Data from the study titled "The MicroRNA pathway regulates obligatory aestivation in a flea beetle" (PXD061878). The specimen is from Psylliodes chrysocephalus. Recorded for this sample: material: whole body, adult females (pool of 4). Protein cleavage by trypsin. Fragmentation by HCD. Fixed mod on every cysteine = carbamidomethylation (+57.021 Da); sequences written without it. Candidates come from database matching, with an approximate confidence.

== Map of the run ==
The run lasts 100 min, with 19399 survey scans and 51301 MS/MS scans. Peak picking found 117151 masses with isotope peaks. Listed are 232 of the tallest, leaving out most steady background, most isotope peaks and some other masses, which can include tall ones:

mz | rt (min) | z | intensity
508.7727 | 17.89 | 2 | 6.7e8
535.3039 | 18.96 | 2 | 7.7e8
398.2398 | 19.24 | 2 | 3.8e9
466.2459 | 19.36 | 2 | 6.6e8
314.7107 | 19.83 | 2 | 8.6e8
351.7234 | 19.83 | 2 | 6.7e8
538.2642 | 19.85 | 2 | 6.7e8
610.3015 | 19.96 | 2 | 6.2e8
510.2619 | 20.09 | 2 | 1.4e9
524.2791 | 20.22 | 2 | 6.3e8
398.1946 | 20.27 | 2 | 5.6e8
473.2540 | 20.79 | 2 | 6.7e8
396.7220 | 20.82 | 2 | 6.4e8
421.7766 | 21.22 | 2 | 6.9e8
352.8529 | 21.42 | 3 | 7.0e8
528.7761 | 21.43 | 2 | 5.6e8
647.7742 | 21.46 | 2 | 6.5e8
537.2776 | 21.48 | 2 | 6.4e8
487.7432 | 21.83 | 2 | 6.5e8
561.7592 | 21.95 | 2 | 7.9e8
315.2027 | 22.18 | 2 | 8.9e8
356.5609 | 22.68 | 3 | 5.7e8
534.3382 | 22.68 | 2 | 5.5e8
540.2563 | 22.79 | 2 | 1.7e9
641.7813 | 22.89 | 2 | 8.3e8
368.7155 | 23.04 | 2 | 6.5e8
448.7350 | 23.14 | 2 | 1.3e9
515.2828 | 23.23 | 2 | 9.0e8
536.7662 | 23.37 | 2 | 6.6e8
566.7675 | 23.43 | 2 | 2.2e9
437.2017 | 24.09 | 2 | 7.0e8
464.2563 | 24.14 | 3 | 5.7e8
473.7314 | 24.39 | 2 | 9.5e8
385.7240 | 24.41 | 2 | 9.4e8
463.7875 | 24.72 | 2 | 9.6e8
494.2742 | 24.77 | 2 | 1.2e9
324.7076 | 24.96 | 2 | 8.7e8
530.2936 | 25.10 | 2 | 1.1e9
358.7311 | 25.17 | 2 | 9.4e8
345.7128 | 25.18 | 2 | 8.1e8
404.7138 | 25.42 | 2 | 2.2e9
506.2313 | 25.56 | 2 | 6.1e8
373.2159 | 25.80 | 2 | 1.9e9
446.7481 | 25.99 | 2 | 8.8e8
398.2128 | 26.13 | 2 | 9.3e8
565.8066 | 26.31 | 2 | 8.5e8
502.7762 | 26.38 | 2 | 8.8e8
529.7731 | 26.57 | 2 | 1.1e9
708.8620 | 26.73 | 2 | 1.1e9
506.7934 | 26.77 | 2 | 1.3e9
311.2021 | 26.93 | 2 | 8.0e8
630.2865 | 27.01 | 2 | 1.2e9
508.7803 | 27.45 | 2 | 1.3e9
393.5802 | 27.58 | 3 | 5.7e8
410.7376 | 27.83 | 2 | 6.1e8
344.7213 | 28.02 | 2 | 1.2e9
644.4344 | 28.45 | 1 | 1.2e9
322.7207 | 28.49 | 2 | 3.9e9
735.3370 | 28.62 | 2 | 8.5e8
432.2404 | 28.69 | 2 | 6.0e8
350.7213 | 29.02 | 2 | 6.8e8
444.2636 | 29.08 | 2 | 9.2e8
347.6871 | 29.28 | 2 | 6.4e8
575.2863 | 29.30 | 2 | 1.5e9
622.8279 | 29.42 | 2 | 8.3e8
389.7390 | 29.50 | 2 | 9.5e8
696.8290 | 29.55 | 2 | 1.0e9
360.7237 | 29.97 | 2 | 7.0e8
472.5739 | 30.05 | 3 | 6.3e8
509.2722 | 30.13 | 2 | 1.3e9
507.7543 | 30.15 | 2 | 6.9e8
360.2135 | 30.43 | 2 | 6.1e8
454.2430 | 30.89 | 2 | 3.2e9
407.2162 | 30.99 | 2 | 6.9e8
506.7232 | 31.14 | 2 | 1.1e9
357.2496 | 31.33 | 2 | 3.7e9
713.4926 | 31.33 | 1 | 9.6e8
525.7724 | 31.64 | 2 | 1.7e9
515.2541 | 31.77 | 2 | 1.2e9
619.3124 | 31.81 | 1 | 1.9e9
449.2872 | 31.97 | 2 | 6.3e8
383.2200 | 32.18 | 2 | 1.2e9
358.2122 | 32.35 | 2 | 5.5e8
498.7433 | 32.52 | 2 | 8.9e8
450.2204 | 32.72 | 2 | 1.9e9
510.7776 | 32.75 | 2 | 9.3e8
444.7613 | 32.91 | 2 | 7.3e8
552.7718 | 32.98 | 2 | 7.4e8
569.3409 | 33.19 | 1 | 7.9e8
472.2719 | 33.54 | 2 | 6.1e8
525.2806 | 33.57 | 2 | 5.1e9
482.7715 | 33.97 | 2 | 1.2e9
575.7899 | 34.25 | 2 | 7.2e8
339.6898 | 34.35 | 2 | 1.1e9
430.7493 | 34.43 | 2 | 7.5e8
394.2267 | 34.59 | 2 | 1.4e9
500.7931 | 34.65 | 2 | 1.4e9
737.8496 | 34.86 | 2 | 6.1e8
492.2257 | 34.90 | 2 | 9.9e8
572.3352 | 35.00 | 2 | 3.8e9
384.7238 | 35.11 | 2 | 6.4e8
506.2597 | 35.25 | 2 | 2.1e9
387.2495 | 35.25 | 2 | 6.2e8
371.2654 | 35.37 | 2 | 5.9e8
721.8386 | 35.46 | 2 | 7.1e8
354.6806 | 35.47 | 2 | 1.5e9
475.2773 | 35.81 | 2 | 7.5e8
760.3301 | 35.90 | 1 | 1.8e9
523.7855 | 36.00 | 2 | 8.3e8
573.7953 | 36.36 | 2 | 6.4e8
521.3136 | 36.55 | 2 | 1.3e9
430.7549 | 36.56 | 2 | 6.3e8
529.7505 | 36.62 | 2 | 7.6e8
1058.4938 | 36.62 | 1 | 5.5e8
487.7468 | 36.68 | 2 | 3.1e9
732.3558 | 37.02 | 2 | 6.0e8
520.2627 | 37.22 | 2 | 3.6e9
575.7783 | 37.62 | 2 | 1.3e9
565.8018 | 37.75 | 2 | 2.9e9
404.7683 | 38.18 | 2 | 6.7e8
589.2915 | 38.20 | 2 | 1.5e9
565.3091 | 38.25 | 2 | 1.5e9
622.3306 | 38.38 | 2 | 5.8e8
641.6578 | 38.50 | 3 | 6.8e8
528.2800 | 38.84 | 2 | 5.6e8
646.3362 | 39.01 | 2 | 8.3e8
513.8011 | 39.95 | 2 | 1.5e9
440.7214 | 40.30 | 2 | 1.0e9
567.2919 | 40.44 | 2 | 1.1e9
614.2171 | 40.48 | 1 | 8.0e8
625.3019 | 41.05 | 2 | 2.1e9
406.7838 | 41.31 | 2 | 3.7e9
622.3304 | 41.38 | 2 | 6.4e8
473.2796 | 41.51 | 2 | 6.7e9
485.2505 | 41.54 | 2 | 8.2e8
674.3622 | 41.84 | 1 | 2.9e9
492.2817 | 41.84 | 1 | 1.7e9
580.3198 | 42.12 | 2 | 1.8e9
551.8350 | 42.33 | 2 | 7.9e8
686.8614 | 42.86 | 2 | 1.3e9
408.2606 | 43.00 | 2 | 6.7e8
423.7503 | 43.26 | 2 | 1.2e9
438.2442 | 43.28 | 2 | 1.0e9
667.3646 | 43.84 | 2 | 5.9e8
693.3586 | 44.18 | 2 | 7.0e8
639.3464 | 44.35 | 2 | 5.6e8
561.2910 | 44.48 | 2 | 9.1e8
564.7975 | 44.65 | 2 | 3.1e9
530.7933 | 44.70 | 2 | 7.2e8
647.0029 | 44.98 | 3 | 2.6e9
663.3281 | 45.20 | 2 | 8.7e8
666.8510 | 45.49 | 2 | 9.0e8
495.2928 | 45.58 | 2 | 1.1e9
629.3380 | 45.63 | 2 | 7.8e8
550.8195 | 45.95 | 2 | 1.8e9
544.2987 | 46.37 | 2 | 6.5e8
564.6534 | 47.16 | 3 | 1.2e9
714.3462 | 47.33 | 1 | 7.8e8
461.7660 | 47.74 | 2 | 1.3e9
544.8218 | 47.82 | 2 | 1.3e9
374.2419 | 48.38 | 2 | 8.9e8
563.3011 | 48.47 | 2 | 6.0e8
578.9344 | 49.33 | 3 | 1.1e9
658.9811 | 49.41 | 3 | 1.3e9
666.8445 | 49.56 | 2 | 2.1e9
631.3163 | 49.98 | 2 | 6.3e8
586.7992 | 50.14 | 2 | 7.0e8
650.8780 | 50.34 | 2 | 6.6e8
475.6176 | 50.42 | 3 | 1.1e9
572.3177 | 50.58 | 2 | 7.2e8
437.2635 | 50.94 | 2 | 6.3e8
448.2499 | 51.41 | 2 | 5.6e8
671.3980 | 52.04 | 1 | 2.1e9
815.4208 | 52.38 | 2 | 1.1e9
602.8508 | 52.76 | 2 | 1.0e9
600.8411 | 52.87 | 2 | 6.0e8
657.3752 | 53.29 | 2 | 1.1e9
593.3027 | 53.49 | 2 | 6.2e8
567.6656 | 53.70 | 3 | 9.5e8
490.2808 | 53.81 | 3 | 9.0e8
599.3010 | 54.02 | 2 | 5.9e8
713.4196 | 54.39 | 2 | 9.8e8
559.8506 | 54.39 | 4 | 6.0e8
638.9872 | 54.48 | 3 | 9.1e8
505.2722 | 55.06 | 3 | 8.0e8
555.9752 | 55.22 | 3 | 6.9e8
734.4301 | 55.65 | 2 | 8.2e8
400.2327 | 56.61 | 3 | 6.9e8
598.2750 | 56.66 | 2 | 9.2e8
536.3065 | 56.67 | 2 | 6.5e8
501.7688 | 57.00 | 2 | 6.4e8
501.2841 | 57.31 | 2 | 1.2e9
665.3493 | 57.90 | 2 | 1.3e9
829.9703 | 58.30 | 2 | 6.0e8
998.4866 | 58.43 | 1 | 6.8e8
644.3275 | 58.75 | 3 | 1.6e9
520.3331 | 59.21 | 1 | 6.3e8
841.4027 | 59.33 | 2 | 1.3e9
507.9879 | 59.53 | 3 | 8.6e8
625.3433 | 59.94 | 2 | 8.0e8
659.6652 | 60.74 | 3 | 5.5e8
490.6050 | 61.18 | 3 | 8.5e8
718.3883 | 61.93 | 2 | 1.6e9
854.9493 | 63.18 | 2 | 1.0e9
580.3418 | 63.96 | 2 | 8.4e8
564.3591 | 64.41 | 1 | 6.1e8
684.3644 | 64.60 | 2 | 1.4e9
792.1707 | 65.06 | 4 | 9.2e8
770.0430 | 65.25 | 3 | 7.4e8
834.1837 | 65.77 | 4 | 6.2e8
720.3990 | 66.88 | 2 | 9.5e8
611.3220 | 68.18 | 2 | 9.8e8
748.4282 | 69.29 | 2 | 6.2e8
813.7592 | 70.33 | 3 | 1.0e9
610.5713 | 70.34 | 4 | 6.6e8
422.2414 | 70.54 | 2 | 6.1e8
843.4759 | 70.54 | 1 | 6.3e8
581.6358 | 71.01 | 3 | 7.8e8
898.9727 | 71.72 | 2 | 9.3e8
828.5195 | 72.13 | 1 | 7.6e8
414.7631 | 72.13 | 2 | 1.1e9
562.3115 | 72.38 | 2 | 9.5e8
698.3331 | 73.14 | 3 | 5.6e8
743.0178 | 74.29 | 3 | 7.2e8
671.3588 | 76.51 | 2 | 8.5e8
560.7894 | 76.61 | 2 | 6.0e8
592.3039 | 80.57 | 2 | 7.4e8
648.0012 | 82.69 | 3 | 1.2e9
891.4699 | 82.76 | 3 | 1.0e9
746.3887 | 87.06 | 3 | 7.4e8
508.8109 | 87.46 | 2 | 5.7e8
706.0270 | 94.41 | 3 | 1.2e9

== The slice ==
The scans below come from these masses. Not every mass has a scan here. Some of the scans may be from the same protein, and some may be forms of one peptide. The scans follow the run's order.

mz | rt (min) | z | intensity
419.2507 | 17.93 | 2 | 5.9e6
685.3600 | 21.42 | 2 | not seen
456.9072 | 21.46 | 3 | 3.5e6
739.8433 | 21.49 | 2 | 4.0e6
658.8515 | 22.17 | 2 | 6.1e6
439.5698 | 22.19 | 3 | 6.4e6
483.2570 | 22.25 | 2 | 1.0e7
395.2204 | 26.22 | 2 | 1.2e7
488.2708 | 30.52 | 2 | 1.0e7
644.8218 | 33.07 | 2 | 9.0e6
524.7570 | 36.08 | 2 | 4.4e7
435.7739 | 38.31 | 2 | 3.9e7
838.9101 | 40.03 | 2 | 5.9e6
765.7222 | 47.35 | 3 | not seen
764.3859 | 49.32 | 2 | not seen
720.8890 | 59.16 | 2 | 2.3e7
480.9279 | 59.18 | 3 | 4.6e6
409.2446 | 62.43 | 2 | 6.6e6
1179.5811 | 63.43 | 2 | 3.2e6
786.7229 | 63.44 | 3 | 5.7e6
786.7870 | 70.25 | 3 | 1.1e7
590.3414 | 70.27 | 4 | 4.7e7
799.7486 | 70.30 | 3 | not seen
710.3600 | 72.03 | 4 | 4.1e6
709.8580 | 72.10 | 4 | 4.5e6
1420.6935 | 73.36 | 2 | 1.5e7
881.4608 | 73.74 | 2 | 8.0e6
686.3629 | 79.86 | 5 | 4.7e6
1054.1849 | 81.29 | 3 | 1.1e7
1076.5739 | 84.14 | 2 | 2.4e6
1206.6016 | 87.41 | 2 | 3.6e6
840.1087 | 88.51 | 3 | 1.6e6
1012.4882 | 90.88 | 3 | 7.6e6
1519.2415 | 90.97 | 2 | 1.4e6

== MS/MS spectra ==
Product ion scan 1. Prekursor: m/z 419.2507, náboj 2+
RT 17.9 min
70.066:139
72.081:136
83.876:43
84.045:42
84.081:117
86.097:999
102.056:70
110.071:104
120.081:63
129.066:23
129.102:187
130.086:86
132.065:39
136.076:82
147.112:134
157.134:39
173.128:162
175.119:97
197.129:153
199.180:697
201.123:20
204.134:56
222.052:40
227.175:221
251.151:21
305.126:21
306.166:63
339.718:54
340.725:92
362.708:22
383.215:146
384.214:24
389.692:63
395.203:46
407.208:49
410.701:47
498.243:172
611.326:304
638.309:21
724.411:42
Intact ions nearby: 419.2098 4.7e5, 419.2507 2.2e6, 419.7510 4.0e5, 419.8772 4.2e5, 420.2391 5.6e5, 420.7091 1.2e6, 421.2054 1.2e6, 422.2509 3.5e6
Best candidate: IILDAHR
How sure: 95%
From: Glutamate synthase [NADH] (PSYICH_LOCUS5645, A0A9P0GCQ0)
Ions assigned:
y1 175.119
y3 383.215
y4 498.243
y5 611.326
y5++ 306.166
y6 724.411
y6++ 362.708
b2 227.175
a2 199.180
immonium L/I 86.097
immonium H 110.071

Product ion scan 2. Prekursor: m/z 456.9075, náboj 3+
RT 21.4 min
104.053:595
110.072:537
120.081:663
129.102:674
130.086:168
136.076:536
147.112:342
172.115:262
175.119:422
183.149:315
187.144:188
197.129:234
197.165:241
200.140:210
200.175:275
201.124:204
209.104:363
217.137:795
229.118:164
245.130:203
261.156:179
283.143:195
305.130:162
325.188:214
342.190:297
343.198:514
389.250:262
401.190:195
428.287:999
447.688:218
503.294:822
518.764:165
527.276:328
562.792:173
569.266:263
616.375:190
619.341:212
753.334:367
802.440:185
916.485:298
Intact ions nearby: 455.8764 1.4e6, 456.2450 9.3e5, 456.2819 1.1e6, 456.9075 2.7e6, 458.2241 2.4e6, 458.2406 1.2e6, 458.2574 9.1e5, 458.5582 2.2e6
Best candidate: MLAHNGEINTLR
How sure: 99%
From: Glutamate synthase [NADH] (PSYICH_LOCUS5645, A0A9P0GCQ0)
Ions assigned:
y1 175.119
y3 389.250
y4 503.294
y5 616.375
y7 802.440
y8 916.485
y9++ 527.276
y10++ 562.792
y11++ 619.341
b2 245.130
b7 753.334
y9-NH3++ 518.764
a2 217.137
AH internal 209.104
immonium M 104.053
immonium H 110.072

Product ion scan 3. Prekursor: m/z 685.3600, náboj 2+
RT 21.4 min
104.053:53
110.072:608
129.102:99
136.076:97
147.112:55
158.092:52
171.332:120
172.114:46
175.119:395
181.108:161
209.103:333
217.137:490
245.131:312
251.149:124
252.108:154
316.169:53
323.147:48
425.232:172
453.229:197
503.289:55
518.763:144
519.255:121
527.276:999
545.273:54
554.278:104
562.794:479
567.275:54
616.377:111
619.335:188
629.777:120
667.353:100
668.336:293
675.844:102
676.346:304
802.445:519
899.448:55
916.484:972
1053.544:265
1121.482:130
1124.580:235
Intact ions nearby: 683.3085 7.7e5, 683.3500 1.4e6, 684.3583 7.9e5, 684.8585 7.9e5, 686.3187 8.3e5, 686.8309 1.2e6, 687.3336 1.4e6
Best candidate: MLAHNGEINTLR with an M+1 precursor
How sure: 99%
From: Glutamate synthase [NADH] (PSYICH_LOCUS5645, A0A9P0GCQ0)
Ions assigned:
y1 175.119
y4 503.289
y5 616.377
y7 802.445
y8 916.484
y9 1053.544
y9++ 527.276
y10 1124.580
y10++ 562.794
y11++ 619.335
b2 245.131
b3 316.169
b4 453.229
b5 567.275
y1-NH3 158.092
y9-NH3++ 518.763
y10-NH3++ 554.278
a2 217.137
a4 425.232
parent-H2O++ 675.844
parent-NH3++ 676.346
AH-CO internal 181.108
AH internal 209.103
HN internal 252.108
AHN internal 323.147
immonium M 104.053
immonium H 110.072

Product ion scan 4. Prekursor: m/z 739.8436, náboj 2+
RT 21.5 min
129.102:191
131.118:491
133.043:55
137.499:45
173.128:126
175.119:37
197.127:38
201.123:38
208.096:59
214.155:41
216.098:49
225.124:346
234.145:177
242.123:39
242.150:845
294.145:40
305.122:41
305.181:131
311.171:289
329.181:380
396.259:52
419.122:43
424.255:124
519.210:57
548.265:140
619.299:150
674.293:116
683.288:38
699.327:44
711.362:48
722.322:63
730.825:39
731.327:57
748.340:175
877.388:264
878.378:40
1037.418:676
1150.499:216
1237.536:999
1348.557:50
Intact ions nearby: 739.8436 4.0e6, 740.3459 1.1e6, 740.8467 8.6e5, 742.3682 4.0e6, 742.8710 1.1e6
Best candidate: LQSICEEANEASK
How sure: 99%
From: Glutamate synthase [NADH] (PSYICH_LOCUS5645, A0A9P0GCQ0)
Ions assigned:
y2 234.145
y3 305.181
y5 548.265
y6 619.299
y7 748.340
y8 877.388
y9 1037.418
y9++ 519.210
y10 1150.499
y11 1237.536
y12++ 683.288
b2 242.150
b3 329.181
b6 731.327
y1-H2O 129.102
y12-NH3 1348.557
y12-H2O++ 674.293
b2-NH3 225.124
b3-H2O 311.171
b4-H2O 424.255
a2 214.155
parent-H2O++ 730.825
SI-CO internal 173.128
SI internal 201.123
QS internal 216.098
CEE internal 419.122
immonium C(cam) 133.043

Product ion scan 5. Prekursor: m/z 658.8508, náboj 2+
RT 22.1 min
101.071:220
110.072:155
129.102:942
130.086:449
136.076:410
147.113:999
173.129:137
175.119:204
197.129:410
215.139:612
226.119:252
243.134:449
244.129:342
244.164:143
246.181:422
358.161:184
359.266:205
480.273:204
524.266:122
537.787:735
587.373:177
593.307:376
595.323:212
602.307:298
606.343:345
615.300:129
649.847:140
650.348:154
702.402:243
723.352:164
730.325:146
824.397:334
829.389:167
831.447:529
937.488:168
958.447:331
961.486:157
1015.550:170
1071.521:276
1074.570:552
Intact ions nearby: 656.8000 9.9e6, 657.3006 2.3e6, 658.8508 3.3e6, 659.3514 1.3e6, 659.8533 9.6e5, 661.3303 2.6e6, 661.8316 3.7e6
Best candidate: LEDKEDVELVK
How sure: 99%
From: Glutamate synthase [NADH] (PSYICH_LOCUS5645, A0A9P0GCQ0)
Ions assigned:
y1 147.113
y2 246.181
y3 359.266
y5 587.373
y6 702.402
y7 831.447
y8++ 480.273
y9 1074.570
y9++ 537.787
y10++ 602.307
b2 243.134
b3 358.161
b5 615.300
b6 730.325
b7 829.389
b9 1071.521
y1-H2O 129.102
y1-NH3 130.086
y10-H2O++ 593.307
a2 215.139
parent-H2O++ 649.847
DK internal 244.129
parent-H2O++ isotope 650.348

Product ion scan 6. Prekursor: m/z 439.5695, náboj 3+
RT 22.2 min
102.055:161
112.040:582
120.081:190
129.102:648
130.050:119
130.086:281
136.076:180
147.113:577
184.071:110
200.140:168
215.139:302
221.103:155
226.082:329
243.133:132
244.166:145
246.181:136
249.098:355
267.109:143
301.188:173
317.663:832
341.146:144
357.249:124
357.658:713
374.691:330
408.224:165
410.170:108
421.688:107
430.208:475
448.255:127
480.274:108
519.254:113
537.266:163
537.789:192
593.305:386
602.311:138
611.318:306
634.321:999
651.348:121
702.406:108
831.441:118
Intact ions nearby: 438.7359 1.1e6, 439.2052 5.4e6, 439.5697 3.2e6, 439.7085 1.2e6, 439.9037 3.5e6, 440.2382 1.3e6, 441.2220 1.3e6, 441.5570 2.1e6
Same neutral mass as scan 5, at another charge and at about the same time. Recurring here: that scan's b2, y1, y2, y6, y7, y8++, y9++ and y10++.
Best candidate: LEDKEDVELVK
How sure: 99%
From: Glutamate synthase [NADH] (PSYICH_LOCUS5645, A0A9P0GCQ0)
Ions assigned:
y1 147.113
y2 246.181
y6 702.406
y7 831.441
y8++ 480.274
y9++ 537.789
y10++ 602.311
b2 243.133
y1-H2O 129.102
y1-NH3 130.086
y10-H2O++ 593.305
a2 215.139
immonium E 102.055

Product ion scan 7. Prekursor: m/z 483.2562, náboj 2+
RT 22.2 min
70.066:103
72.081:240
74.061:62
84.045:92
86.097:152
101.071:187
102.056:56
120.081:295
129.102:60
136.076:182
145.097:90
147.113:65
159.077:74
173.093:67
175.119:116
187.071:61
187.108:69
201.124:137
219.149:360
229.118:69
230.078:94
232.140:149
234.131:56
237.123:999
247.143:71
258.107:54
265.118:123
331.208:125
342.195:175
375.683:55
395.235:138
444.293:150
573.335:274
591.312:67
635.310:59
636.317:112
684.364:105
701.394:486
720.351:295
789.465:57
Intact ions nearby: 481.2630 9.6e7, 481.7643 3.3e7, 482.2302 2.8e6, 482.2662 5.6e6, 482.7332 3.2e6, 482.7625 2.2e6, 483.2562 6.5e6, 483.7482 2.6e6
Best candidate: TYQELVGR
How sure: 99%
From: Glutamate synthase [NADH] (PSYICH_LOCUS5645, A0A9P0GCQ0)
Ions assigned:
y1 175.119
y2 232.140
y3 331.208
y4 444.293
y5 573.335
y6 701.394
b2 265.118
y6-NH3 684.364
y6-H2O++ 342.195
a1 74.061
a2 237.123
QE internal 258.107
immonium V 72.081
immonium E-H2O 84.045
immonium L/I 86.097
immonium Q 101.071
immonium E 102.056
immonium Y 136.076

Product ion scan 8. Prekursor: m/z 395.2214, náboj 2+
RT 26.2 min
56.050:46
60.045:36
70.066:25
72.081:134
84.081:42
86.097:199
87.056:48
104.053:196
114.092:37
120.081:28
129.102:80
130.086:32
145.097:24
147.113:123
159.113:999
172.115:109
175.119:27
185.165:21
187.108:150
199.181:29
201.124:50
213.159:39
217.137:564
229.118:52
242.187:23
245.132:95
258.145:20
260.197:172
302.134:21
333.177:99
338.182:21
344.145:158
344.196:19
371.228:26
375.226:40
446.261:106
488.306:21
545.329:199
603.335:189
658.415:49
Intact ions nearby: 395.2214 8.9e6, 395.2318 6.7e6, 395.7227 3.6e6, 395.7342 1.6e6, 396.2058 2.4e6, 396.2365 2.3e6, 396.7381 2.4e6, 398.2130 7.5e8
Best candidate: SVDIDLK
How sure: 98%
From: Glutamate synthase [NADH] (PSYICH_LOCUS5645, A0A9P0GCQ0)
Ions assigned:
y1 147.113
y2 260.197
y3 375.226
y4 488.306
y5 603.335
b2 187.108
b3 302.134
y1-H2O 129.102
y1-NH3 130.086
y2-H2O 242.187
a1 60.045
a2 159.113
DI-CO internal 201.124
DI internal 229.118
DID internal 344.145
immonium V 72.081
immonium K-NH3 84.081
immonium L/I 86.097
Probably co-isolated: MIVLGEK/2 at m/z 395.23, with b2 245.132, y3 333.177, y4 446.261, y5 545.329, y6 658.415

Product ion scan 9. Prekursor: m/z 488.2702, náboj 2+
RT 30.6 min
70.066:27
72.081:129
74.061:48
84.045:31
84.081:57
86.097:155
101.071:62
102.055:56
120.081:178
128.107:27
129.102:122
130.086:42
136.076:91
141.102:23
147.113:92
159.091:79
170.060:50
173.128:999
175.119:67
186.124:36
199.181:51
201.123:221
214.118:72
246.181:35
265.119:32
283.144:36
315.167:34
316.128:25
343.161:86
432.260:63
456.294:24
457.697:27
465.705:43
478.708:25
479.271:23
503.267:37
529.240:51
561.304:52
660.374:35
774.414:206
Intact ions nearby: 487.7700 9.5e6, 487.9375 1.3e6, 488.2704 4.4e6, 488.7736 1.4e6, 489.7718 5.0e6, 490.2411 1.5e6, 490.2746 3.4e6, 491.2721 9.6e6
Best candidate: TVNVEWVK with an M+1 precursor
How sure: 99%
From: Glutamate synthase [NADH] (PSYICH_LOCUS5645, A0A9P0GCQ0)
Ions assigned:
y1 147.113
y2 246.181
y3 432.260
y4 561.304
y5 660.374
y6 774.414
b2 201.123
b3 315.167
y1-H2O 129.102
y1-NH3 130.086
a1 74.061
a2 173.128
VN-CO internal 186.124
VN internal 214.118
EW internal 316.128
NVE internal 343.161
NVEW internal 529.240
immonium V 72.081
immonium E-H2O 84.045
immonium K-NH3 84.081
immonium E 102.055
immonium W 159.091

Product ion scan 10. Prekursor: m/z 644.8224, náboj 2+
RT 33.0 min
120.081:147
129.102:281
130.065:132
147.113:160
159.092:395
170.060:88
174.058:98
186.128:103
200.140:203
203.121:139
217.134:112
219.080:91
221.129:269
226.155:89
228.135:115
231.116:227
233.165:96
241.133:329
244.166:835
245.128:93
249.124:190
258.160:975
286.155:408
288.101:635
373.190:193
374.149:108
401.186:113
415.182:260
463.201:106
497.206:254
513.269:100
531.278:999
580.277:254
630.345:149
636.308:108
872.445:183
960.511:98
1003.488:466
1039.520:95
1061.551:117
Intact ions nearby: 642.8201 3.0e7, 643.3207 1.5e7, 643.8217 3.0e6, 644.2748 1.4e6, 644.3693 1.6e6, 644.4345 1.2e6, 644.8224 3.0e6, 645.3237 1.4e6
Best candidate: WVMNQVPGTEK
How sure: 99%
From: Glutamate synthase [NADH] (PSYICH_LOCUS5645, A0A9P0GCQ0)
Ions assigned:
y1 147.113
y5 531.278
y6 630.345
y8 872.445
y9 1003.488
b2 286.155
y1-H2O 129.102
y5-H2O 513.269
a2 258.160
parent-NH3++ 636.308
QV-CO internal 200.140
VM-CO internal 203.121
QV internal 228.135
VM internal 231.116
MNQ internal 374.149
immonium W 159.092

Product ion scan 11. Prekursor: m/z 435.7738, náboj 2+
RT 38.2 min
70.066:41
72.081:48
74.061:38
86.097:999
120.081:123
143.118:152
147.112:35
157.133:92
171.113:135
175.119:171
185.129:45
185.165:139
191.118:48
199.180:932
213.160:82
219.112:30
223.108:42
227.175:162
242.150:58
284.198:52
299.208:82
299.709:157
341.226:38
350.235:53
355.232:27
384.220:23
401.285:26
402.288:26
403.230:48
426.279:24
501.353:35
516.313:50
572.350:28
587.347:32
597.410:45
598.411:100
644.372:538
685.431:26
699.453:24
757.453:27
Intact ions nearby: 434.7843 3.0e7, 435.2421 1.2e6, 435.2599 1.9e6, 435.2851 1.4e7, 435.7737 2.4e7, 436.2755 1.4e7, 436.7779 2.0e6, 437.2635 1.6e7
Best candidate: LIGAILDR
How sure: 99%
From: Glutamate synthase [NADH] (PSYICH_LOCUS5645, A0A9P0GCQ0)
Ions assigned:
y1 175.119
y3 403.230
y4 516.313
y5 587.347
y6 644.372
y7 757.453
b2 227.175
b3 284.198
b4 355.232
a2 199.180
IG-CO internal 143.118
AI-CO internal 157.133
IG internal 171.113
AI internal 185.129
IGA internal 242.150
immonium L/I 86.097

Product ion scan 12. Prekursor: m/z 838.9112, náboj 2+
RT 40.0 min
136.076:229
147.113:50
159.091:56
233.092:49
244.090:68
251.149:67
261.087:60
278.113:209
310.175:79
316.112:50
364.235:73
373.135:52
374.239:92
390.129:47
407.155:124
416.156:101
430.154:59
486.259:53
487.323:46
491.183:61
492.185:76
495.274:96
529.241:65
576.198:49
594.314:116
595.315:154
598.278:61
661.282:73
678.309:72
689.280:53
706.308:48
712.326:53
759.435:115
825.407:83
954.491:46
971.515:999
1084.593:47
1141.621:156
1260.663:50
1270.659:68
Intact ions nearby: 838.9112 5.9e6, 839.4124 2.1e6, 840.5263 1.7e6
Best candidate: YNEEGLPDGSQINIK
How sure: 99%
From: Glutamate synthase [NADH] (PSYICH_LOCUS5645, A0A9P0GCQ0)
Ions assigned:
y1 147.113
y3 374.239
y4 487.323
y7 759.435
y9 971.515
y9++ 486.259
y10 1084.593
y11 1141.621
y12 1270.659
b2 278.113
b3 407.155
b6 706.308
y9-NH3 954.491
b2-NH3 261.087
b3-NH3 390.129
b5-NH3 576.198
b6-NH3 689.280
a6 678.309
EEG internal 316.112
NEE internal 373.135
NEEG internal 430.154
PDGSQI internal 598.278
immonium Y 136.076

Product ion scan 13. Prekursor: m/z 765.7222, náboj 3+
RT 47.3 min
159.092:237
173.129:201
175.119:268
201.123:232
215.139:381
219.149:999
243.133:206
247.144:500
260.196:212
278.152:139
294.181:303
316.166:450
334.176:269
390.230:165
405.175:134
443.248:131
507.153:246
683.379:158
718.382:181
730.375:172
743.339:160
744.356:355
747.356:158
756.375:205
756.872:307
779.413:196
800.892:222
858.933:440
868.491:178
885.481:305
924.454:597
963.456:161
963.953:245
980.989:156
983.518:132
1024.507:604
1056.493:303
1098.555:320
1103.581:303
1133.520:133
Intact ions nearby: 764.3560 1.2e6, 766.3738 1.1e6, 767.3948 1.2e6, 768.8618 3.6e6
Best candidate: VFSIMTQEFLDDGKGHVSGVK with an M+1 precursor
How sure: 90%
From: Glutamate synthase [NADH] (PSYICH_LOCUS5645, A0A9P0GCQ0)
Ions assigned:
y4 390.230
y7 683.379
y9 868.491
y10 983.518
y11 1098.555
y16++ 858.933
y17++ 924.454
y18++ 980.989
y19++ 1024.507
b2 247.144
b3 334.176
b3-H2O 316.166
a2 219.149
SI-CO internal 173.129
SI internal 201.123
QEF internal 405.175

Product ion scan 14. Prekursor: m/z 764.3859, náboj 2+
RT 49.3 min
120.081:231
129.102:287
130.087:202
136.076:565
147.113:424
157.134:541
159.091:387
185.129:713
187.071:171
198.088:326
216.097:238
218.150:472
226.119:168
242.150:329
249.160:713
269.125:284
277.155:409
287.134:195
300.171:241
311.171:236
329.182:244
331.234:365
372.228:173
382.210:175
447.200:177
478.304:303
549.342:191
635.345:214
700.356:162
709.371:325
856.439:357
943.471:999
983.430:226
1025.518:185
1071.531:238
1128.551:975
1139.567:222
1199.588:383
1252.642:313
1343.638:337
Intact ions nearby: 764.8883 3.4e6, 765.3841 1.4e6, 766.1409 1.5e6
Best candidate: LAGSAGQSFCAFLAK
How sure: 99%
From: Glutamate synthase [NADH] (PSYICH_LOCUS5645, A0A9P0GCQ0)
Ions assigned:
y1 147.113
y2 218.150
y3 331.234
y4 478.304
y5 549.342
y6 709.371
y7 856.439
y8 943.471
y9 1071.531
y10 1128.551
y11 1199.588
y13 1343.638
b2 185.129
b3 242.150
b4 329.182
y1-H2O 129.102
y1-NH3 130.087
b4-H2O 311.171
b5-H2O 382.210
a2 157.134
QS-H2O internal 198.088
QS internal 216.097
AGSA internal 287.134
immonium F 120.081

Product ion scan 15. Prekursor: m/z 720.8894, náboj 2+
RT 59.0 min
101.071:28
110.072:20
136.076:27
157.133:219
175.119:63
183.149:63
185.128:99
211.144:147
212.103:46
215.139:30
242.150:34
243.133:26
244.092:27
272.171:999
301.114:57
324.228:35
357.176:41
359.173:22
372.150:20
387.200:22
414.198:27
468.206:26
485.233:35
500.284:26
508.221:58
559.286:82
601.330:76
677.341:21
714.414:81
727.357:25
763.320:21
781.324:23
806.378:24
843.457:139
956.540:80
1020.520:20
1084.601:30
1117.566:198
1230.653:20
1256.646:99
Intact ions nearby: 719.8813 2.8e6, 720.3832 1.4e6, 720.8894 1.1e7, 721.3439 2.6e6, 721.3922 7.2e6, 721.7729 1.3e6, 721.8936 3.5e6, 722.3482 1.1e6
Best candidate: AIGDQLELTLDPR
How sure: 99%
From: Glutamate synthase [NADH] (PSYICH_LOCUS5645, A0A9P0GCQ0)
Ions assigned:
y1 175.119
y2 272.171
y3 387.200
y4 500.284
y5 601.330
y6 714.414
y7 843.457
y8 956.540
y9 1084.601
y11 1256.646
b2 185.128
b3 242.150
b4 357.176
b5 485.233
b7 727.357
b5-NH3 468.206
a2 157.133
LT internal 215.139
LE internal 243.133
DQ internal 244.092
GDQ internal 301.114
IGDQ internal 414.198
immonium Q 101.071

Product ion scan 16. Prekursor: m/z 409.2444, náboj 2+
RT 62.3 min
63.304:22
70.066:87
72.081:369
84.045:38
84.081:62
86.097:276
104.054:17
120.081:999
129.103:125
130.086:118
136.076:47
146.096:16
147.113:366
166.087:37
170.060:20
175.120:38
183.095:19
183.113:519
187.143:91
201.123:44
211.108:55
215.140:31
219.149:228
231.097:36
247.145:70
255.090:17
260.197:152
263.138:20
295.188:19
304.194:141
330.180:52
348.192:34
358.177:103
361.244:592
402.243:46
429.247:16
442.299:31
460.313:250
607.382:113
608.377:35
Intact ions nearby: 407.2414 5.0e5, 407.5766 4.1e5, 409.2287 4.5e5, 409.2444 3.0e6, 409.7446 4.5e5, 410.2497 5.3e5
Best candidate: (-17.03)-QVFVTLK
How sure: 85%
Lower-ranked matches: something unlisted, probability 15%
From: Glutamate synthase [NADH] (PSYICH_LOCUS5645, A0A9P0GCQ0)
Ions assigned:
y1 147.113
y2 260.197
y3 361.244
y4 460.313
y5 607.382
y5++ 304.194
b2 211.108
b3 358.177
y1-H2O 129.103
y1-NH3 130.086
y4-H2O 442.299
y5-H2O++ 295.188
a1 84.045
a2 183.113
a3 330.180
TL-CO internal 187.143
VT internal 201.123
TL internal 215.140
VF-CO internal 219.149
VF internal 247.145
FVT internal 348.192
immonium V 72.081
immonium K-NH3 84.081
immonium L/I 86.097
immonium F 120.081

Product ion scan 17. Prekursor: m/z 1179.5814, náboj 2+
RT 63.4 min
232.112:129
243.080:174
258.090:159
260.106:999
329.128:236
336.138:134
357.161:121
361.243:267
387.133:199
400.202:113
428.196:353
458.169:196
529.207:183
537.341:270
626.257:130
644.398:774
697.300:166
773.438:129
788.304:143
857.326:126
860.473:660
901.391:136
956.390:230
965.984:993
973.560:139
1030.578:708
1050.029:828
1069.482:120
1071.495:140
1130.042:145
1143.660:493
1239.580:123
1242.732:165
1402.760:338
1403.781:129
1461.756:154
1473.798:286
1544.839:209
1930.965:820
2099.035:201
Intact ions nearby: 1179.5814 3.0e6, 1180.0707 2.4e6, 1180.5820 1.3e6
Best candidate: VCPAPCEAACVLGISEPSVTIK
How sure: 99%
From: Glutamate synthase [NADH] (PSYICH_LOCUS5645, A0A9P0GCQ0)
Ions assigned:
y3 361.243
y6 644.398
y7 773.438
y8 860.473
y9 973.560
y10 1030.578
y11 1143.660
y12 1242.732
y13 1402.760
y14 1473.798
y15 1544.839
y18 1930.965
y18++ 965.984
y20 2099.035
y20++ 1050.029
y21++ 1130.042
b2 260.106
b3 357.161
b4 428.196
b9 956.390
a2 232.112
a4 400.202
CP internal 258.090
CPA internal 329.128
PCE internal 387.133
APCE internal 458.169
PCEAA internal 529.207
PAPCEA internal 626.257

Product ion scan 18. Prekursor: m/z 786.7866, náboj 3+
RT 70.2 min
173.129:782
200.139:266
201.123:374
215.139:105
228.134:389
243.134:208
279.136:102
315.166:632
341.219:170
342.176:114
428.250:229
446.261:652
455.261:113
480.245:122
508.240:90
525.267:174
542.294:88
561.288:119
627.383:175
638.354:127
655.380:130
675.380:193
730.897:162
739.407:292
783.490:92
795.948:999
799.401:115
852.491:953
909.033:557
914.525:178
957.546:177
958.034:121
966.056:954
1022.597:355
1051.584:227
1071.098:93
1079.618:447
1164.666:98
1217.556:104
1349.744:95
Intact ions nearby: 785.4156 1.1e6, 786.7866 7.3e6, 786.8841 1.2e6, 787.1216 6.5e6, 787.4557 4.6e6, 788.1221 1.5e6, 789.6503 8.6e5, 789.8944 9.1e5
Best candidate: SLNLNLILQNALHMRPGVNIK
How sure: 99%
From: Glutamate synthase [NADH] (PSYICH_LOCUS5645, A0A9P0GCQ0)
Ions assigned:
y6 627.383
y7 783.490
y8 914.525
y9 1051.584
y10 1164.666
y12 1349.744
y12++ 675.380
y13++ 739.407
y14++ 795.948
y15++ 852.491
y16++ 909.033
y17++ 966.056
y18++ 1022.597
y19++ 1079.618
b2 201.123
b3 315.166
b4 428.250
b5 542.294
b6 655.380
y13-NH3++ 730.897
y17-NH3++ 957.546
y19-NH3++ 1071.098
b5-NH3 525.267
b6-NH3 638.354
a2 173.129
LN-CO internal 200.139
LN internal 228.134
LNL internal 341.219
NLN internal 342.176
LNLN internal 455.261

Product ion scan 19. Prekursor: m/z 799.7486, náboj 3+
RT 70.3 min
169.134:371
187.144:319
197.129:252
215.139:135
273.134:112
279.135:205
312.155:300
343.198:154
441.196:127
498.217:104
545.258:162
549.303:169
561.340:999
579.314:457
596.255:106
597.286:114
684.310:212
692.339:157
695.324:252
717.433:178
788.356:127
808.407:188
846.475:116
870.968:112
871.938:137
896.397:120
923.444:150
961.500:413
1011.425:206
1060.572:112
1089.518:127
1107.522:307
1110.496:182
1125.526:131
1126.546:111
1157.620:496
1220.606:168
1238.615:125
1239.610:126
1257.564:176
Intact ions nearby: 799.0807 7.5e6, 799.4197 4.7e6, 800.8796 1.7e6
Best candidate: NWSAHVIDTTLPVDEGVPGFLK with an M+2 precursor
How sure: 99%
From: Glutamate synthase [NADH] (PSYICH_LOCUS5645, A0A9P0GCQ0)
Ions assigned:
y5 561.340
y7 717.433
y8 846.475
y9 961.500
y10 1060.572
y11 1157.620
y11++ 579.314
b5 596.255
b6 695.324
b7 808.407
b8 923.444
b10 1125.526
b11 1238.615
b4-H2O 441.196
b10-H2O 1107.522
b11-H2O 1220.606
a2 273.134
PV-CO internal 169.134
TL-CO internal 187.144
PV internal 197.129
TL internal 215.139
PVD internal 312.155
PVDEG internal 498.217
PVDEGV internal 597.286
b11 isotope 1239.610

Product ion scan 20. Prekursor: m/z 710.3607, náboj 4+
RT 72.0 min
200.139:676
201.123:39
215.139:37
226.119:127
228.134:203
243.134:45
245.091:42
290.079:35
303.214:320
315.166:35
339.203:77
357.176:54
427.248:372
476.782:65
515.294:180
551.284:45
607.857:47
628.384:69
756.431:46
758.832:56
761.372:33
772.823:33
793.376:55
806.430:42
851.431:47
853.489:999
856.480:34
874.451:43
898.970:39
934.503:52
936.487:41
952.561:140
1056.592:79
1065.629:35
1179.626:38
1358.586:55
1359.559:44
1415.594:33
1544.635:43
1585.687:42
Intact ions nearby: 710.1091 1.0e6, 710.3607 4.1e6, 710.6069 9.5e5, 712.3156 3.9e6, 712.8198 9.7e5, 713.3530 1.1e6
Best candidate: NIECAIIDHAFEN(+0.98)GWIVPQIPDKR with an M+2 precursor
How sure: 85%
Lower-ranked matches: something unlisted, probability 15%
From: Glutamate synthase [NADH] (PSYICH_LOCUS5645, A0A9P0GCQ0)
Ions assigned:
y2 303.214
y4 515.294
y5 628.384
y6 756.431
y7 853.489
y7++ 427.248
y8 952.561
y8++ 476.782
b2 228.134
b3 357.176
b14 1585.687
a2 200.139
IE-CO internal 215.139
PQ internal 226.119
IE internal 243.134
EC internal 290.079
PQI internal 339.203
PQIPD internal 551.284

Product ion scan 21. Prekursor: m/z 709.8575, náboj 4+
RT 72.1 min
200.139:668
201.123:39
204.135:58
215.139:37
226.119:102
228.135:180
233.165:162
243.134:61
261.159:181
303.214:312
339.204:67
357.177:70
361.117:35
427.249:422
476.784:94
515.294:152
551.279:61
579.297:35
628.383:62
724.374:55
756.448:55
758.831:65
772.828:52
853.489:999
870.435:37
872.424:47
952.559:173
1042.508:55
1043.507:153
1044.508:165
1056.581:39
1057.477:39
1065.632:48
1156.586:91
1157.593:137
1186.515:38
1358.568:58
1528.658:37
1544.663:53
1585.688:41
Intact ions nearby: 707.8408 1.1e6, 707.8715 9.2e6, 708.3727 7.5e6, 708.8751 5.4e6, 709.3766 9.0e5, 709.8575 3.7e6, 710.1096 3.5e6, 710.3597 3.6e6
Best candidate: NIECAIIDHAFEN(+0.98)GWIVPQIPDKR
How sure: 70%
Lower-ranked matches: something unlisted, probability 30%
From: Glutamate synthase [NADH] (PSYICH_LOCUS5645, A0A9P0GCQ0), if the peptide is right
Ions assigned:
y2 303.214
y4 515.294
y5 628.383
y7 853.489
y7++ 427.249
y8 952.559
y8++ 476.784
y9 1065.632
y22+++ 870.435
b2 228.135
b3 357.177
b14 1585.688
a2 200.139
IE-CO internal 215.139
PQ internal 226.119
IE internal 243.134
PQI internal 339.204
ECA internal 361.117
PQIPD internal 551.279

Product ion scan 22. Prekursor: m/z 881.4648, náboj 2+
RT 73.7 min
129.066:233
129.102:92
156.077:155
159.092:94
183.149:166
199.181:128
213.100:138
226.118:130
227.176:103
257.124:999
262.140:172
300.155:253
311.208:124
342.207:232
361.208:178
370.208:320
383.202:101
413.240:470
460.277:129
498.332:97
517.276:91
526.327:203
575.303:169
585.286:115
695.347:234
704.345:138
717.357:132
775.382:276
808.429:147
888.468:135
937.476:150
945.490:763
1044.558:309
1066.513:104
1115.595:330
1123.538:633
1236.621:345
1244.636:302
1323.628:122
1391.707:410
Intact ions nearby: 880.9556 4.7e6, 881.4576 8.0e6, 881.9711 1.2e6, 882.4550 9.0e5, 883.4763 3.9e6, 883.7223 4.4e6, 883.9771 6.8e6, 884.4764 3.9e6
Best candidate: GAQIFEAVGLAEDVVDK with an M+1 precursor
How sure: 90%
From: Glutamate synthase [NADH] (PSYICH_LOCUS5645, A0A9P0GCQ0)
Ions assigned:
y2 262.140
y3 361.208
y4 460.277
y5 575.303
y6 704.345
y7 775.382
y8 888.468
y9 945.490
y10 1044.558
y11 1115.595
y12 1244.636
y13 1391.707
b2 129.066
b3 257.124
b4 370.208
b5 517.276
b7 717.357
y1-H2O 129.102
EAV internal 300.155

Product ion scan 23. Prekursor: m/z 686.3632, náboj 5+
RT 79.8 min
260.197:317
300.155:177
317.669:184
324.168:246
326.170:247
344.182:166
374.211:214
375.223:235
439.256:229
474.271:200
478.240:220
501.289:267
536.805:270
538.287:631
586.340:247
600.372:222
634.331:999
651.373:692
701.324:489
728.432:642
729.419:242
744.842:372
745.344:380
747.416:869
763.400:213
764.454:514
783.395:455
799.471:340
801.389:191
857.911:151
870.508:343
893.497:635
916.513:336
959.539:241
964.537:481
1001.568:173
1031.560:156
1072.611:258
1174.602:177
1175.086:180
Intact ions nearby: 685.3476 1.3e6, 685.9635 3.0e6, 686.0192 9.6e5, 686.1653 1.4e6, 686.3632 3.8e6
Best candidate: HSVPGVGLISPPPHHDIYSIEDLAELIYDLK with an M+3 precursor
How sure: 90%
From: Glutamate synthase [NADH] (PSYICH_LOCUS5645, A0A9P0GCQ0)
Ions assigned:
y2 260.197
y3 375.223
y4 538.287
y5 651.373
y6 764.454
y7 893.497
y8 964.537
b3 324.168
b5 478.240
b7 634.331
b7++ 317.669
b8 747.416
b8++ 374.211
b10++ 474.271
b22+++ 783.395
DLA internal 300.155

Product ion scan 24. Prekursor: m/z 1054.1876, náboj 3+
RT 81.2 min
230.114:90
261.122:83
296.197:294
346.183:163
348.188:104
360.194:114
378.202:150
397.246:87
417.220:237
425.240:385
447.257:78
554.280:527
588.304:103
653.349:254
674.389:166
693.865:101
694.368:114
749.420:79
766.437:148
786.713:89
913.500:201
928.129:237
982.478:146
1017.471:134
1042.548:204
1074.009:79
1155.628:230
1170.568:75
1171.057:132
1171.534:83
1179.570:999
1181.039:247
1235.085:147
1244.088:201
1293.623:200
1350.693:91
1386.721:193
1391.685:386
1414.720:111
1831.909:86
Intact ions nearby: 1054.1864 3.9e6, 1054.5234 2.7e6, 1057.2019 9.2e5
Best candidate: TLYPVVEPNLSDSGSADCVLEFLVHAGNR with an M+1 precursor
How sure: 99%
From: Glutamate synthase [NADH] (PSYICH_LOCUS5645, A0A9P0GCQ0)
Ions assigned:
y3 346.183
y4 417.220
y5 554.280
y6 653.349
y7 766.437
y8 913.500
y9 1042.548
y10 1155.628
y12 1414.720
y17 1831.909
y19++ 1017.471
y20++ 1074.009
y22++ 1179.570
y23++ 1244.088
y24++ 1293.623
y26++ 1391.685
y27+++ 982.478
b3 378.202
y22-H2O++ 1170.568
y22-NH3++ 1171.057
y23-H2O++ 1235.085
b3-H2O 360.194
YP internal 261.122
PVV internal 296.197
PVVE internal 425.240

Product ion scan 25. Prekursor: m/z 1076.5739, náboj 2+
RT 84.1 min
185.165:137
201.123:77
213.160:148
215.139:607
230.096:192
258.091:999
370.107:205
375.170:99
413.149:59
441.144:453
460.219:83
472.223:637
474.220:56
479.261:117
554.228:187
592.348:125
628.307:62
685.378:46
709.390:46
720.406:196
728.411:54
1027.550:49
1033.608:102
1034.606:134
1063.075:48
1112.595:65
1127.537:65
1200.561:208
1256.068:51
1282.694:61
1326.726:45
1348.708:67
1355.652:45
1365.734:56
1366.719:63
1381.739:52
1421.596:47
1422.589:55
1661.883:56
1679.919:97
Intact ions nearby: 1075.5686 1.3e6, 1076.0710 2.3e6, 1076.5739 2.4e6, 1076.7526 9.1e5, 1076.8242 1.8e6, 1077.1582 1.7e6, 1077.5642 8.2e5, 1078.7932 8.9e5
Best candidate: SLLPGPGGIIQPSFQSVPCPV with an M+2 precursor
How sure: 70%
Lower-ranked matches: SLLPGPGGIIQ(+0.98)PSFQSVPCPV with an M+1 precursor, probability 10%; something unlisted, probability 20%
From: Glutamate synthase [NADH] (PSYICH_LOCUS5645, A0A9P0GCQ0)
Ions assigned (top candidate):
y2 215.139
y3 375.170
y4 472.223
b2 201.123
b11 1033.608
b17-NH3 1661.883
QPSF internal 460.219
PGPGGI internal 479.261
b11 isotope 1034.606

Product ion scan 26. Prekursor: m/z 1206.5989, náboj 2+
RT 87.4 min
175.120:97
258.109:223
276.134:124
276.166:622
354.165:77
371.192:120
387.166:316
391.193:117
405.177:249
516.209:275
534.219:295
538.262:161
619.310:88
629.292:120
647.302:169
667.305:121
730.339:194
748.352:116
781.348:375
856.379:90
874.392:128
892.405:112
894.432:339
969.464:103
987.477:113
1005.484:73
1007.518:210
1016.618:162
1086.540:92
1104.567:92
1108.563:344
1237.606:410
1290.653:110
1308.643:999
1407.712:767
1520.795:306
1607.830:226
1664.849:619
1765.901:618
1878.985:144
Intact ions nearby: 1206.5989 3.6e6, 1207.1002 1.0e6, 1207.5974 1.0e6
Best candidate: EFQELTGSLVAETLLNEFDTR
How sure: 99%
From: Glutamate synthase [NADH] (PSYICH_LOCUS5645, A0A9P0GCQ0)
Ions assigned:
y1 175.120
y2 276.166
y3 391.193
y4 538.262
y5 667.305
y6 781.348
y7 894.432
y8 1007.518
y9 1108.563
y10 1237.606
y10++ 619.310
y11 1308.643
y12 1407.712
y13 1520.795
y14 1607.830
y15 1664.849
y16 1765.901
y17 1878.985
b3 405.177
b4 534.219
b5 647.302
b6 748.352
b8 892.405
b9 1005.484
b10 1104.567
b3-H2O 387.166
b4-H2O 516.209
b5-H2O 629.292
b6-H2O 730.339
b8-H2O 874.392
b9-H2O 987.477
b10-H2O 1086.540
QE internal 258.109
FQ internal 276.134
QEL internal 371.192

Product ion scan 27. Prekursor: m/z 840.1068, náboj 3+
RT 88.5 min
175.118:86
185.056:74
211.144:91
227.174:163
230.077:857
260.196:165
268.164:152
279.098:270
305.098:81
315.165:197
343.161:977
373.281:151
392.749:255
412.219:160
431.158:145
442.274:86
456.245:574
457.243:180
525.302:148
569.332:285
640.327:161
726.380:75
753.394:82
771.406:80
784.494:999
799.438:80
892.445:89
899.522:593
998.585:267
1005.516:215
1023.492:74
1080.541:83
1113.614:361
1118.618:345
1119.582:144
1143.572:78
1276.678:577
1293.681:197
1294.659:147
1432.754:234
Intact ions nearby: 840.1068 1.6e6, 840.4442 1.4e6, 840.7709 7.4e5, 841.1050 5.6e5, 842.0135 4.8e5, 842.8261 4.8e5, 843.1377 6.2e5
Best candidate: DNILIMASEVGVYDVDPSQVILK
How sure: 99%
From: Glutamate synthase [NADH] (PSYICH_LOCUS5645, A0A9P0GCQ0)
Ions assigned:
y2 260.196
y3 373.281
y7 784.494
y7++ 392.749
y8 899.522
y9 998.585
y10 1113.614
y11 1276.678
b2 230.077
b3 343.161
b4 456.245
b5 569.332
b7 771.406
b11 1143.572
b7-H2O 753.394
a3 315.165
IL internal 227.174
YD internal 279.098
PSQV internal 412.219
PSQVI internal 525.302

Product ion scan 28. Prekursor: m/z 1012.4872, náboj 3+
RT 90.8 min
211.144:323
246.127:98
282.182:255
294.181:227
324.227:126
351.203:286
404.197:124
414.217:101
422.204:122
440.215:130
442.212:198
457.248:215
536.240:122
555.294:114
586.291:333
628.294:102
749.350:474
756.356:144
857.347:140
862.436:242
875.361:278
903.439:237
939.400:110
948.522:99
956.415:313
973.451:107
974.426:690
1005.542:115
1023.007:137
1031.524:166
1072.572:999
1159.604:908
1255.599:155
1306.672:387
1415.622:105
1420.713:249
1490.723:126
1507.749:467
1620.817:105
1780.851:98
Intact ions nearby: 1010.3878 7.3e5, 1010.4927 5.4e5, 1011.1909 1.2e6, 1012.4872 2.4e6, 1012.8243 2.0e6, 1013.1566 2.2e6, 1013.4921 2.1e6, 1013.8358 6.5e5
Best candidate: EALGSMGNDVPLACLSNFSPLLYEYFK
How sure: 99%
From: Glutamate synthase [NADH] (PSYICH_LOCUS5645, A0A9P0GCQ0)
Ions assigned:
y2 294.181
y3 457.248
y4 586.291
y5 749.350
y6 862.436
y8 1072.572
y9 1159.604
y10 1306.672
y11 1420.713
y12 1507.749
y13 1620.817
y14 1780.851
y17++ 1031.524
b9 875.361
b10 974.426
b13 1255.599
b14 1415.622
y12-NH3 1490.723
y17-NH3++ 1023.007
b5-H2O 440.215
b9-H2O 857.347
b10-H2O 956.415
PL internal 211.144
PLA internal 282.182
PLL internal 324.227
PLAC internal 442.212
PLACL internal 555.294

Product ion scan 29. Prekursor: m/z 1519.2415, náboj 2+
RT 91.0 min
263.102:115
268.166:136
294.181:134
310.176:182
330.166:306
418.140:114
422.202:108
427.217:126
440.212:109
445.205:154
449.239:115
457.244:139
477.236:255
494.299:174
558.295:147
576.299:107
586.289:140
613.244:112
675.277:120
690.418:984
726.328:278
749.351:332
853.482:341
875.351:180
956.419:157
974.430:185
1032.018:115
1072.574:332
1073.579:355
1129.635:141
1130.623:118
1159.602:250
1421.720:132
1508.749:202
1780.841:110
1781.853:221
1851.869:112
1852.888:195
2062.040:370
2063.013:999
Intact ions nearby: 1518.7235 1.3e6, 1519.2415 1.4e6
Best candidate: EALGSMGNDVPLACLSN(+0.98)FSPLLYEYFK with an M+1 precursor
How sure: 90%
From: Glutamate synthase [NADH] (PSYICH_LOCUS5645, A0A9P0GCQ0)
Ions assigned:
y2 294.181
y3 457.244
y4 586.289
y5 749.351
y8 1072.574
y9 1159.602
y11 1421.720
y12 1508.749
y14 1781.853
y15 1852.888
y17 2063.013
y17++ 1032.018
b9 875.351
b10 974.430
b5-H2O 440.212
b10-H2O 956.419
N(+0.98)F internal 263.102
MGND internal 418.140
y8 isotope 1073.579

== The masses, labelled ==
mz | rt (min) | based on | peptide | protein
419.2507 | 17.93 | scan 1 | IILDAHR | Glutamate synthase [NADH] (A0A9P0GCQ0)
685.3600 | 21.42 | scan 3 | MLAHNGEINTLR with an M+1 precursor | Glutamate synthase [NADH] (A0A9P0GCQ0)
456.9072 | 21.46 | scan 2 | MLAHNGEINTLR | Glutamate synthase [NADH] (A0A9P0GCQ0)
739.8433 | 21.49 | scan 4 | LQSICEEANEASK | Glutamate synthase [NADH] (A0A9P0GCQ0)
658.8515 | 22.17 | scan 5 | LEDKEDVELVK | Glutamate synthase [NADH] (A0A9P0GCQ0)
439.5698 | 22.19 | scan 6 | LEDKEDVELVK | Glutamate synthase [NADH] (A0A9P0GCQ0)
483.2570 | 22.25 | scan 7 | TYQELVGR | Glutamate synthase [NADH] (A0A9P0GCQ0)
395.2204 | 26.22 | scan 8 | SVDIDLK | Glutamate synthase [NADH] (A0A9P0GCQ0)
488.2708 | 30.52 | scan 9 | TVNVEWVK with an M+1 precursor | Glutamate synthase [NADH] (A0A9P0GCQ0)
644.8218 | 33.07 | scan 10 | WVMNQVPGTEK | Glutamate synthase [NADH] (A0A9P0GCQ0)
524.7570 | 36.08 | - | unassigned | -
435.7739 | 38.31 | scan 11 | LIGAILDR | Glutamate synthase [NADH] (A0A9P0GCQ0)
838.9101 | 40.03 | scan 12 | YNEEGLPDGSQINIK | Glutamate synthase [NADH] (A0A9P0GCQ0)
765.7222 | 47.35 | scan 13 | VFSIMTQEFLDDGKGHVSGVK with an M+1 precursor | Glutamate synthase [NADH] (A0A9P0GCQ0)
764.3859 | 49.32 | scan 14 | LAGSAGQSFCAFLAK | Glutamate synthase [NADH] (A0A9P0GCQ0)
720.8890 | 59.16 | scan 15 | AIGDQLELTLDPR | Glutamate synthase [NADH] (A0A9P0GCQ0)
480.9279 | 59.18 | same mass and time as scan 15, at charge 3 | AIGDQLELTLDPR | Glutamate synthase [NADH] (A0A9P0GCQ0)
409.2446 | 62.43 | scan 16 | (-17.03)-QVFVTLK | Glutamate synthase [NADH] (A0A9P0GCQ0)
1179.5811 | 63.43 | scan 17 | VCPAPCEAACVLGISEPSVTIK | Glutamate synthase [NADH] (A0A9P0GCQ0)
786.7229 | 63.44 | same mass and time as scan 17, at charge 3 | VCPAPCEAACVLGISEPSVTIK | Glutamate synthase [NADH] (A0A9P0GCQ0)
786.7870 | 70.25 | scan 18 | SLNLNLILQNALHMRPGVNIK | Glutamate synthase [NADH] (A0A9P0GCQ0)
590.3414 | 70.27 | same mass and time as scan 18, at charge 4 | SLNLNLILQNALHMRPGVNIK | Glutamate synthase [NADH] (A0A9P0GCQ0)
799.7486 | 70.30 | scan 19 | NWSAHVIDTTLPVDEGVPGFLK with an M+2 precursor | Glutamate synthase [NADH] (A0A9P0GCQ0)
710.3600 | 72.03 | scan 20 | NIECAIIDHAFEN(+0.98)GWIVPQIPDKR with an M+2 precursor | Glutamate synthase [NADH] (A0A9P0GCQ0)
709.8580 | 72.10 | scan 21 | NIECAIIDHAFEN(+0.98)GWIVPQIPDKR (uncertain) | Glutamate synthase [NADH] (A0A9P0GCQ0), if the peptide is right
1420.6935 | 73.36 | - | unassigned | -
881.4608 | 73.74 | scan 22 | GAQIFEAVGLAEDVVDK with an M+1 precursor | Glutamate synthase [NADH] (A0A9P0GCQ0)
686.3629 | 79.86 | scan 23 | HSVPGVGLISPPPHHDIYSIEDLAELIYDLK with an M+3 precursor | Glutamate synthase [NADH] (A0A9P0GCQ0)
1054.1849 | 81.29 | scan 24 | TLYPVVEPNLSDSGSADCVLEFLVHAGNR with an M+1 precursor | Glutamate synthase [NADH] (A0A9P0GCQ0)
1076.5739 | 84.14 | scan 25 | SLLPGPGGIIQPSFQSVPCPV with an M+2 precursor (uncertain) | Glutamate synthase [NADH] (A0A9P0GCQ0)
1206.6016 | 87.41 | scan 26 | EFQELTGSLVAETLLNEFDTR | Glutamate synthase [NADH] (A0A9P0GCQ0)
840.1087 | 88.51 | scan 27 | DNILIMASEVGVYDVDPSQVILK | Glutamate synthase [NADH] (A0A9P0GCQ0)
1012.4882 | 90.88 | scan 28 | EALGSMGNDVPLACLSNFSPLLYEYFK | Glutamate synthase [NADH] (A0A9P0GCQ0)
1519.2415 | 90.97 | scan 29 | EALGSMGNDVPLACLSN(+0.98)FSPLLYEYFK with an M+1 precursor | Glutamate synthase [NADH] (A0A9P0GCQ0)

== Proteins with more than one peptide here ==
- Scans 1, 2, 3, 4, 5, 6, 7, 8, 9, 10, 11, 12, 13, 14, 15, 16, 17, 18, 19, 20, 22, 23, 24, 25, 26, 27, 28 and 29: 25 peptides of Glutamate synthase [NADH] (PSYICH_LOCUS5645, A0A9P0GCQ0). These scans cover residues 39-45, 151-157, 247-258, 282-310, 361-368, 381-403, 498-524, 589-610, 612-624, 747-763, 983-1013, 1182-1189, 1205-1225, 1257-1263, 1283-1312, 1445-1455, 1460-1480, 1636-1681, 1892-1920, 1926-1936, 1955-1967 and 2018-2038 of its 2038 residues. Scan 21 may belong here too.